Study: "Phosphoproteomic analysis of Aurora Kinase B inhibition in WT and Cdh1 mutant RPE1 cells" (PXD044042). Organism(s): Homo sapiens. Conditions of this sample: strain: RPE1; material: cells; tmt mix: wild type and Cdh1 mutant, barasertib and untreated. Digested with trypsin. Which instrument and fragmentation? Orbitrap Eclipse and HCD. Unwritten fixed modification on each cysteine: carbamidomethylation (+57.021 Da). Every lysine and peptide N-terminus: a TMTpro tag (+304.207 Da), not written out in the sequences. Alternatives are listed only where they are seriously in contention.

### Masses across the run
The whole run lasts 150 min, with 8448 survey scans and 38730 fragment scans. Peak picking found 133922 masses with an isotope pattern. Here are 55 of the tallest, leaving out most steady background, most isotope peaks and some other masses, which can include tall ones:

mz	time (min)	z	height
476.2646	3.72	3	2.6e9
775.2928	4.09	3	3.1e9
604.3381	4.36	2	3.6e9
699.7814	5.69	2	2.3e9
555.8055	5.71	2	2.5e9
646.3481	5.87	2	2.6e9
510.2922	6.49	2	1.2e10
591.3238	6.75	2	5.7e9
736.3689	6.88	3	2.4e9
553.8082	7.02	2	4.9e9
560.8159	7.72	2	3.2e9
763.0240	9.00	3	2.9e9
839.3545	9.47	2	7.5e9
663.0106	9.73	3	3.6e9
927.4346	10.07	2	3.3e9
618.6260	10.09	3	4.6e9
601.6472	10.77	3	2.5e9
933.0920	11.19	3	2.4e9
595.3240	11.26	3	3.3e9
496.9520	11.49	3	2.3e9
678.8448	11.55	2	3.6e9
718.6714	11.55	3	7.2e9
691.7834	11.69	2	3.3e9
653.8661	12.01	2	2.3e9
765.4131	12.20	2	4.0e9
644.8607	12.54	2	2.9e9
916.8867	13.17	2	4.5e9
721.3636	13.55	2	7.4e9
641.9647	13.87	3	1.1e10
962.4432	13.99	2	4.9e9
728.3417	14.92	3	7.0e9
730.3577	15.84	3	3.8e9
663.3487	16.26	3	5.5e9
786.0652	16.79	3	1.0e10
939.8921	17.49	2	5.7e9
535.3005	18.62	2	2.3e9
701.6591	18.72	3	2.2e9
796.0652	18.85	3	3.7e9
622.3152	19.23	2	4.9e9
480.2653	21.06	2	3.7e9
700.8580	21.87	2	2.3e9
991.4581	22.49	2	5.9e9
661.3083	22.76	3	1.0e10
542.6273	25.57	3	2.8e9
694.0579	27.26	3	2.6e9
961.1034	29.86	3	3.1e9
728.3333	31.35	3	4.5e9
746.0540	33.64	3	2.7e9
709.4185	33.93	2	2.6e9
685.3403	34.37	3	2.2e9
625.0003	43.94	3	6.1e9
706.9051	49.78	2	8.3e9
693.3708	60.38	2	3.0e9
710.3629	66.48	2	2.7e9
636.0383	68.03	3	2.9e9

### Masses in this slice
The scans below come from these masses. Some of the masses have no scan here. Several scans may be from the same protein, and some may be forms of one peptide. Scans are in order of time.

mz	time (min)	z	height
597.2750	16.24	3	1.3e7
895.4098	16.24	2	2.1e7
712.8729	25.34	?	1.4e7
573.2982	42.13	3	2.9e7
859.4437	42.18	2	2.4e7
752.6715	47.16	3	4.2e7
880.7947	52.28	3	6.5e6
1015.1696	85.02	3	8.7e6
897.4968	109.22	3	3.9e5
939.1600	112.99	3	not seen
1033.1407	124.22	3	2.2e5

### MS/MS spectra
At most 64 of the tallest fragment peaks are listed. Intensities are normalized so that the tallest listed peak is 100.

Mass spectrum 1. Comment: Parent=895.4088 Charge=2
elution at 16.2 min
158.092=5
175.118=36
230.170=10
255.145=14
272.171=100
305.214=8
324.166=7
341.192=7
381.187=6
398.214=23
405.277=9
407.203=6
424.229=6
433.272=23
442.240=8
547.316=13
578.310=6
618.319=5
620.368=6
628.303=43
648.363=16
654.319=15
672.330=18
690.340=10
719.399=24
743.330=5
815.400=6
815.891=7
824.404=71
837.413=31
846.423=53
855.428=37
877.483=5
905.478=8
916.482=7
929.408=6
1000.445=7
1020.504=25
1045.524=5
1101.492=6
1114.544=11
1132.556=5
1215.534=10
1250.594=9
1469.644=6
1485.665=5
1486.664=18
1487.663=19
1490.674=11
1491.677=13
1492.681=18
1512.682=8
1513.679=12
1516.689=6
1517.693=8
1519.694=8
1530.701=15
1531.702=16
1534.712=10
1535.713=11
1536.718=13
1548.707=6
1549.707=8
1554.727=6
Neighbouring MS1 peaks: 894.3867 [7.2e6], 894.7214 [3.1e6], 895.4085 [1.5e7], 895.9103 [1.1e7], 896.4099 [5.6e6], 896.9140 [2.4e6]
Ion assignments: y1 +R (175.118), y2 +P (272.171), b1 +Q (433.272), b2 +N (547.316), b3 +T (648.363), b4 +A (719.399), b5 +W (905.478), b6 +D (1020.504), b8 +TE (1250.594), y1-NH3 (158.092), y2-NH3 (255.145), y3-H3PO4 (341.192), y4-H3PO4 (442.240), y6-H3PO4 (672.330), a1 (405.277), a3 (620.368), a5 (877.483), parent-H3PO4++ (846.423), intact tag (305.214)
Candidates:
- QNTAWDTETS[+79.9663]PR (98%)

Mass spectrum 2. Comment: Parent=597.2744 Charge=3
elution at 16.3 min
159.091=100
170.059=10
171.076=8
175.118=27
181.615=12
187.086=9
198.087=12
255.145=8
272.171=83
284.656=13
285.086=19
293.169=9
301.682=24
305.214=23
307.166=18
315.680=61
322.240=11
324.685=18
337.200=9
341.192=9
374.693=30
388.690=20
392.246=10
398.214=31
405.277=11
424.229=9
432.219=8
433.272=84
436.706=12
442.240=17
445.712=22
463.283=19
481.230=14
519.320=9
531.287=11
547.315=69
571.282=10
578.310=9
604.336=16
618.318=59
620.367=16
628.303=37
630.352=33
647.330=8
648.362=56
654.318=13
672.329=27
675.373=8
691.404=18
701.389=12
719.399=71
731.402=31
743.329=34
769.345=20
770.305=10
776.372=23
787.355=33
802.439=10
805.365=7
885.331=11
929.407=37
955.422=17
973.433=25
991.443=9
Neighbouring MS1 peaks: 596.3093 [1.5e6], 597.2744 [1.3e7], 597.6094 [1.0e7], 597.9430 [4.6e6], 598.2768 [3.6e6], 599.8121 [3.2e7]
Same neutral mass as scan 1, at another charge and at about the same time. Recurring here: that scan's b1, b2, b3, b4, y1 and y2.
Ion assignments: y1 +R (175.118), y2 +P (272.171), y6 (770.305), y7 +D (885.331), b1 +Q (433.272), b2 +N (547.315), b3 +T (648.362), b4 +A (719.399), y2-NH3 (255.145), y3-H3PO4 (341.192), y4-H3PO4 (442.240), y5-H3PO4 (571.282), y6-H3PO4 (672.329), y7-H3PO4 (787.355), y8-H3PO4 (973.433), b3-H2O (630.352), b4-H2O (701.389), a1 (405.277), a2 (519.320), a3 (620.367), a4 (691.404), imm. W (159.091), intact tag (305.214)
Candidates:
- QNTAWDTETS[+79.9663]PR (98%)

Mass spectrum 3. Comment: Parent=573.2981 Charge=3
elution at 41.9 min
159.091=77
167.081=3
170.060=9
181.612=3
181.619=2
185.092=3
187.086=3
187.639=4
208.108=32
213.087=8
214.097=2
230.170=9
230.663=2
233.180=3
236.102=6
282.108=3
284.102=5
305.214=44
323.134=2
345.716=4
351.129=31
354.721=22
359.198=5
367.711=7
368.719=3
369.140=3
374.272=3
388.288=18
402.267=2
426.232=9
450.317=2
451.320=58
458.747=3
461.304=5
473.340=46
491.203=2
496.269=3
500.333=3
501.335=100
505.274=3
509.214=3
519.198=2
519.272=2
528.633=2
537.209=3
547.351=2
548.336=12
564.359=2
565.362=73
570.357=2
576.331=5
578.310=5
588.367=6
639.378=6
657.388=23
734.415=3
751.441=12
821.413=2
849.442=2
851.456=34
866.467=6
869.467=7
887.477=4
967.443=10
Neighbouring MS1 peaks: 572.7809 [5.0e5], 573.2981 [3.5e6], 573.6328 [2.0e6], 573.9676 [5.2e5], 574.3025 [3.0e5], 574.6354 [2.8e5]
Ion assignments: y1 +K (451.320), y2 +N (565.362), y3 +W (751.441), y4 +D (866.467), b1 +P (402.267), b2 +V (501.335), b3 +S (588.367), b6 +S[+79.9663]PD (967.443), y2-H2O (547.351), y2-NH3 (548.336), y3-NH3 (734.415), y3-NH3++ (367.711), y4-NH3 (849.442), b3-H2O (570.357), b4-H3PO4 (657.388), b6-H3PO4 (869.467), a1 (374.272), a2 (473.340), int PD-CO (185.092), int PD (213.087), imm. W (159.091), intact tag (305.214)
Candidates:
- PVSS[+79.9663]PDWNK (98%)

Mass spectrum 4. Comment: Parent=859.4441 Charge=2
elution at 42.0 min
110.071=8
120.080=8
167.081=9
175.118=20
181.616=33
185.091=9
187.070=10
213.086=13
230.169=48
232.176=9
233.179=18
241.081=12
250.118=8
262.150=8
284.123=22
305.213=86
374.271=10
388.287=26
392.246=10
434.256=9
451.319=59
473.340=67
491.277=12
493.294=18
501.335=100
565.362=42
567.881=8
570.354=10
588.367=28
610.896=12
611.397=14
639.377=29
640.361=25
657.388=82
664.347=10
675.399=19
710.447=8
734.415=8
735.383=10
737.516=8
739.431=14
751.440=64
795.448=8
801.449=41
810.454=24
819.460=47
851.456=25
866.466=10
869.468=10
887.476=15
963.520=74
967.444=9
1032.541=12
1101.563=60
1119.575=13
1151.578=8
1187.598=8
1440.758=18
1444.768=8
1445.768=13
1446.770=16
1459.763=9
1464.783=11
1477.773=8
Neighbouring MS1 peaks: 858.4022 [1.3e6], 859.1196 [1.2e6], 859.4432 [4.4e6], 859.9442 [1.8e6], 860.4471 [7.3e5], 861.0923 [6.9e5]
The same neutral mass as scan 3, at another charge and at about the same time. Recurring here: scan 3's b2, b3, b6, y1, y2, y3 and y4.
Ion assignments: y1 +K (451.319), y2 +N (565.362), y3 +W (751.440), y4 +D (866.466), y5 +P (963.520), b2 +PV (501.335), b3 +S (588.367), b6 +S[+79.9663]PD (967.444), y3-NH3 (734.415), y6-H3PO4 (1032.541), y7-H3PO4 (1119.575), b3-H2O (570.354), b4-H3PO4 (657.388), b6-H3PO4 (869.468), a1 (374.271), a2 (473.340), parent-H3PO4++ (810.454), int PD-CO (185.091), int PD (213.086), intact tag (305.213)
Candidates:
- PVSS[+79.9663]PDWNK (99%)

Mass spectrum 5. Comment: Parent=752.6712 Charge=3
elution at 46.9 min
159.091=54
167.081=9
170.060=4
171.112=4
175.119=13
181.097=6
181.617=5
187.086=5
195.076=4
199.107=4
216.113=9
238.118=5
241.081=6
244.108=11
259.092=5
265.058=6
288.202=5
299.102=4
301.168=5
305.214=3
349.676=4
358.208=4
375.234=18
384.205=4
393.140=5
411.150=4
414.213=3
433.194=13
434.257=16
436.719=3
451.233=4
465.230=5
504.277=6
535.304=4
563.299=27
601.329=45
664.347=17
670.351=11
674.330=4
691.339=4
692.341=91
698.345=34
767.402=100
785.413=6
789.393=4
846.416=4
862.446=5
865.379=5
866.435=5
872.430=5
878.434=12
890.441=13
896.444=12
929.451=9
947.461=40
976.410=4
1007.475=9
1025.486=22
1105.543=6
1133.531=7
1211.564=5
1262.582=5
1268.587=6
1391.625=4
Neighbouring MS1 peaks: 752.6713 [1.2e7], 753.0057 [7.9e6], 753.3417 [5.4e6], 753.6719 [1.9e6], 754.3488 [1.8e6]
Ion assignments: y1 +R (175.119), y2 +I (288.202), y3 +S (375.234), y4 +E (504.277), y5 +P (601.329), y5++ (301.168), y7 +PS[+79.9663] (865.379), y7++ (433.194), b1 +E (434.257), b2 +E (563.299), b3 +E (692.341), b4 +P (789.393), b5 +T (890.441), b6 +G (947.461), b7 +W (1133.531), b8 +E (1262.582), b9 +E (1391.625), y3-NH3 (358.208), y6-H3PO4 (670.351), y7-H3PO4 (767.402), y7-H3PO4++ (384.205), y8-H3PO4 (896.444), y8-H2O (976.410), y9-H3PO4 (1025.486), y10-H3PO4 (1211.564), y11-H3PO4 (1268.587), b3-H2O (674.330), b5-H2O (872.430), b6-H2O (929.451), a2 (535.304), a3 (664.347), a5 (862.446), a7 (1105.543), int PT-CO (171.112), int PT-H2O (181.097), int PT (199.107), int GW-CO (216.113), int EE-H2O (241.081), int GW (244.108), int EE (259.092), int PS[+79.9663] (265.058), imm. W (159.091), intact tag (305.214)
Candidates:
- EEEPTGWEEPS[+79.9663]PESIR (99%)

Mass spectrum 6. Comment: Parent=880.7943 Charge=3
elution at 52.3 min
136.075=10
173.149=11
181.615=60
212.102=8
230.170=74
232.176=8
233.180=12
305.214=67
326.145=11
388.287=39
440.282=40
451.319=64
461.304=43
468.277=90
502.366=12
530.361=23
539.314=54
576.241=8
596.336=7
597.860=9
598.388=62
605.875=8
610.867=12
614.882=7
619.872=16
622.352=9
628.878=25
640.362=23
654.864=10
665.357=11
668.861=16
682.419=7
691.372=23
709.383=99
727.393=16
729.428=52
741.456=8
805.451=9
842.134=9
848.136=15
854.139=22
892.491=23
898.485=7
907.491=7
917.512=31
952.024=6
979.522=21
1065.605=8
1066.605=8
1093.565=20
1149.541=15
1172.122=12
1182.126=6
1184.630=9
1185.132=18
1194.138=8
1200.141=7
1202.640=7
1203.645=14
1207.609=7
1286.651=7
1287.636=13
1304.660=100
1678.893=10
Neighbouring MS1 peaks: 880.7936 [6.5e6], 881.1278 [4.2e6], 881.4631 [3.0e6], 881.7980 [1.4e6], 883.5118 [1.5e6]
Ion assignments: y1 +K (451.319), y2 +F (598.388), y3 +M (729.428), y4 +Y (892.491), y5 +S (979.522), y6 +N (1093.565), y7 +N (1207.609), y8 +P (1304.660), y10++ +PK (917.512), b1 +Y (468.277), b2 +A (539.314), b3 +T (640.362), b6++ +S[+79.9663]PK (668.861), y8-H2O (1286.651), y8-NH3 (1287.636), y11-H3PO4++ (952.024), b3-H2O (622.352), b4-H3PO4 (709.383), b6-H3PO4++ (619.872), b11-H3PO4++ (907.491), a1 (440.282), parent-H3PO4+++ (848.136), int PN (212.102), int PNN (326.145), int PK-CO (502.366), int PK (530.361), int PNNSY (576.241), int PKPN (741.456), imm. Y (136.075), intact tag (305.214)
Candidates:
- YATS[+79.9663]PKPNNSYMFK (99%)

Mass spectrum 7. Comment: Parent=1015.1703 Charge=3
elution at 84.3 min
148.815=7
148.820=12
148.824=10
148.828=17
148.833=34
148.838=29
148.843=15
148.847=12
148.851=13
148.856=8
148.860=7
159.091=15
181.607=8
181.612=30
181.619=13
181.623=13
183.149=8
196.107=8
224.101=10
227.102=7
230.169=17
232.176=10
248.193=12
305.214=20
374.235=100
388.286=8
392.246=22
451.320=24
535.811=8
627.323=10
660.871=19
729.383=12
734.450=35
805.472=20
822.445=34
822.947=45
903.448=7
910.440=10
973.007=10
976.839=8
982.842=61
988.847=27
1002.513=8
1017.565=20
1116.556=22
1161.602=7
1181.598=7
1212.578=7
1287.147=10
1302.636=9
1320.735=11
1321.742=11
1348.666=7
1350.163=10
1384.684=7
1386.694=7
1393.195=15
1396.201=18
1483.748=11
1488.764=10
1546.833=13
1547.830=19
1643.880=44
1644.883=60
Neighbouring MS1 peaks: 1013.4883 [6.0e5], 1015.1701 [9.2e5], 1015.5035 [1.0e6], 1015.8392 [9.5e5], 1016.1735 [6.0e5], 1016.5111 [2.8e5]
Ion assignments: y1 +K (451.320), y3 +PW (734.450), y6 +PGE (1017.565), y8 +FR (1320.735), y8++ (660.871), y10 +PE (1546.833), y11 +P (1643.880), y11++ (822.445), b5-H3PO4 (729.383), b7-H3PO4 (903.448), b8-H3PO4 (1002.513), b9-H3PO4 (1116.556), b10-H3PO4 (1302.636), int PPEFR (627.323), imm. W (159.091), intact tag (305.214), y11++ iso1 (822.947), y8 iso1 (1321.742), y10 iso1 (1547.830), y11 iso1 (1644.883)
Candidates:
- S[+79.9663]PNGSSSVNWPPEFRPGEPWK (40%)
- SPNGS[+79.9663]SSVNWPPEFRPGEPWK (30%)
- SPNGSS[+79.9663]SVNWPPEFRPGEPWK (15%)
- SPNGSSS[+79.9663]VNWPPEFRPGEPWK (10%)
Localization is not certain.

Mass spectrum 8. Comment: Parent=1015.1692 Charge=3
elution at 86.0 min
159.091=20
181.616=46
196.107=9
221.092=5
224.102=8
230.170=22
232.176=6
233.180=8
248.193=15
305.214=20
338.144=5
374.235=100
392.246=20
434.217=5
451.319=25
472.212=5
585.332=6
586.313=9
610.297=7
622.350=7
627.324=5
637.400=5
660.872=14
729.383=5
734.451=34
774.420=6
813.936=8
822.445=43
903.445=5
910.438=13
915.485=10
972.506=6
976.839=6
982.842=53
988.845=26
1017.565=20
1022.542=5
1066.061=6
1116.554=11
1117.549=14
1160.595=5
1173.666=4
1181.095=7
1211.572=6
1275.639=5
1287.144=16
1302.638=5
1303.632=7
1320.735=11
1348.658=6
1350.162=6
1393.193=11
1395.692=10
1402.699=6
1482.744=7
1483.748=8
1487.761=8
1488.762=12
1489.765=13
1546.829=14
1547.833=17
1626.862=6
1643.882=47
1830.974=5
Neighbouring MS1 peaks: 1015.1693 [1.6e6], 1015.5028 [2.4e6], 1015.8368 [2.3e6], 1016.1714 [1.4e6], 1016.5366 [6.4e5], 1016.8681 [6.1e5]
Ion assignments: y1 +K (451.319), y2 +W (637.400), y3 +P (734.451), y6 +PGE (1017.565), y7 +R (1173.666), y8 +F (1320.735), y8++ (660.872), y10 +PE (1546.829), y11 +P (1643.882), y11++ (822.445), y12++ +W (915.485), y13++ +N (972.506), y18++ (1181.095), b1 +S[+79.9663] (472.212), y11-NH3 (1626.862), y11-NH3++ (813.936), b3-H3PO4 (585.332), b5-H3PO4 (729.383), b7-H3PO4 (903.445), b9-H3PO4 (1116.554), b10-H3PO4 (1302.638), int PPEFR (627.324), imm. W (159.091), intact tag (305.214), b9-H3PO4 iso1 (1117.549), b10-H3PO4 iso1 (1303.632), y10 iso1 (1547.833)
Candidates:
- S[+79.9663]PNGSSSVNWPPEFRPGEPWK (95%)

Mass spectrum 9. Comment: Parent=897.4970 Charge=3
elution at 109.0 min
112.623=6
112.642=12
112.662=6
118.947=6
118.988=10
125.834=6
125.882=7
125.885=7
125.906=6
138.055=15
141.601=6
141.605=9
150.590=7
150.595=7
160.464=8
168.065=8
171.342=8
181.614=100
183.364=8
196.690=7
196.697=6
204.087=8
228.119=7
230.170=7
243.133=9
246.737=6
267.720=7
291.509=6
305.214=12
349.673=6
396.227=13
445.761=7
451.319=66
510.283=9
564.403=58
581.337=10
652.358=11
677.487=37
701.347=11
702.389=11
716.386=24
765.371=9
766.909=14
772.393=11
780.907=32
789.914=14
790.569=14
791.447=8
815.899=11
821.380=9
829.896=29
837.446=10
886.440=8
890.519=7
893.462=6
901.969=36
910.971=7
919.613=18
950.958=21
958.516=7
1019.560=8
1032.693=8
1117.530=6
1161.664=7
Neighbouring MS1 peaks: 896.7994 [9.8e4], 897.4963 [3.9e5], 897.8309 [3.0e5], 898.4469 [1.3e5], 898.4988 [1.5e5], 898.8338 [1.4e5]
Ion assignments: y1 +K (451.319), y2 +I (564.403), y3 +I (677.487), y4 +I (790.569), y5 +E (919.613), y6 +I (1032.693), b6 (1117.530), b9++ +GLN (701.347), b10++ +Q (765.371), b11++ +E (829.896), b12++ +I (886.440), b13++ +E (950.958), b4-H3PO4 (791.447), b4-H3PO4++ (396.227), b5-H3PO4 (890.519), b5-H3PO4++ (445.761), b6-H3PO4 (1019.560), b6-H3PO4++ (510.283), b9-H3PO4++ (652.358), b10-H3PO4++ (716.386), b11-H3PO4++ (780.907), b11-NH3++ (821.380), b12-H3PO4++ (837.446), b13-H3PO4++ (901.969), b14-H3PO4++ (958.516), int EI (243.133), intact tag (305.214)
Candidates:
- FRNS[+79.9663]VEGLNQEIEIIIK (99%)

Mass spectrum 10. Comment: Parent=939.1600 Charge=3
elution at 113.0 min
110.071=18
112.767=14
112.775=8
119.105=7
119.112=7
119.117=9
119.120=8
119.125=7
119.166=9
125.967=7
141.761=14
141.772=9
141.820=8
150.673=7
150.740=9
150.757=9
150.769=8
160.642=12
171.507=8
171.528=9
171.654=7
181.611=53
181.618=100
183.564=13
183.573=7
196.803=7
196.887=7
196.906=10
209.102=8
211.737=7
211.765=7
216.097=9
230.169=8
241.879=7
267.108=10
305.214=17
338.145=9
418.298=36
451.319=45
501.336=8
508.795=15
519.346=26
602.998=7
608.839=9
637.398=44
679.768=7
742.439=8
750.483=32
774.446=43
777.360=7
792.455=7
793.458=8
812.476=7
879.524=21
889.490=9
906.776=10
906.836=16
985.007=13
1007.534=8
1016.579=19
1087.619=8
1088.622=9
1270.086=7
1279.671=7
Ion assignments: y1 +K (451.319), y2 +W (637.398), y3 +L (750.483), y4 +E (879.524), y5 +H (1016.579), y5++ (508.795), y6 +A (1087.619), b1 +L (418.298), b2 +T (519.346), b2-H2O (501.336), b4-H3PO4 (774.446), int AHE (338.145), imm. H (110.071), intact tag (305.214), y6 iso1 (1088.622)
Candidates:
- LTWS[+79.9663]PGSVTNTSLAHELWK (50%)
- LTWSPGS[+79.9663]VTNTSLAHELWK (30%)
- LTWSPGSVTNTS[+79.9663]LAHELWK (5%)
Localization is not certain.

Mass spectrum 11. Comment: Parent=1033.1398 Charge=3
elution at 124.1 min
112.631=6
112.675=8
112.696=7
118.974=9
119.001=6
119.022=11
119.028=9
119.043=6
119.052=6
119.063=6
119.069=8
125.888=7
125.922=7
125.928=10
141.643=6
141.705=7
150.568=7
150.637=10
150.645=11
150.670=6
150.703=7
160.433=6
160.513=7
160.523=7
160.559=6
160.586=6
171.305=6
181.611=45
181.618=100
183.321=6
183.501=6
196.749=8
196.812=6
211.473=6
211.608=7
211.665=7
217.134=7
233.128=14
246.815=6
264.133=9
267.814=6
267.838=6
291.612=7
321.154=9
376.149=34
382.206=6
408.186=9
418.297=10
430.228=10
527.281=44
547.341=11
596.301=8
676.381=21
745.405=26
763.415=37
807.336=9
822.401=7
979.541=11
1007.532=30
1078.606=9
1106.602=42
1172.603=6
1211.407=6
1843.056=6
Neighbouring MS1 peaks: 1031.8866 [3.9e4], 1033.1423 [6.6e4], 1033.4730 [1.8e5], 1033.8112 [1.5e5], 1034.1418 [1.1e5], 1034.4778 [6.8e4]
Ion assignments: y5 (430.228), y6 +P (527.281), b1 +L (418.297), b2 +E (547.341), b3 +E (676.381), b4 +S (763.415), b6 +PF (1007.532), b7 +V (1106.602), y7-H3PO4 (596.301), b4-H2O (745.405), a6 (979.541), a7 (1078.606), int PYD (376.149)
Candidates:
- LEESPFVPYDFMNSSTSPAS[+79.9663]PPGSIG (35%)
- LEESPFVPYDFMNSSTS[+79.9663]PASPPGSIG (30%)
- LEESPFVPY[+79.9663]DFMNSSTSPASPPGSIG (10%)
- something unlisted (25%)
Localization is not certain.

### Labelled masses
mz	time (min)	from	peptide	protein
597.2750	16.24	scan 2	QNTAWDTETS[+79.9663]PR	TNRC6A
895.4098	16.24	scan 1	QNTAWDTETS[+79.9663]PR	TNRC6A
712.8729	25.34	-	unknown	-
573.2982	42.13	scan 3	PVSS[+79.9663]PDWNK	TNRC6A
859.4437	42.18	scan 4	PVSS[+79.9663]PDWNK	TNRC6A
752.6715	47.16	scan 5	EEEPTGWEEPS[+79.9663]PESIR	TNRC6A
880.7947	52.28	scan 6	YATS[+79.9663]PKPNNSYMFK	FAM117B
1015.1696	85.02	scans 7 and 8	S[+79.9663]PNGSSSVNWPPEFRPGEPWK	TNRC6A
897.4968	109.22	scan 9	FRNS[+79.9663]VEGLNQEIEIIIK	FAM117B
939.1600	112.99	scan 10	LTWS[+79.9663]PGSVTNTSLAHELWK (site uncertain)	TNRC6A
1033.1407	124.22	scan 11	LEESPFVPYDFMNSSTSPAS[+79.9663]PPGSIG (only a guess)	TNRC6A, if the peptide is right

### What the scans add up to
- Scans 1, 2, 3, 4, 5, 7, 8 and 10: 5 peptides of Trinucleotide repeat-containing gene 6A protein (TNRC6A, Q8NDV7). These scans cover residues 730-741, 940-948, 981-996, 1599-1619 and 1701-1719 of its 1962 residues. Scan 11 may belong here too.
- Scans 6 and 9: 2 peptides of Protein FAM117B (FAM117B, Q6P1L5). These scans cover residues 342-358 and 454-467 of its 589 residues.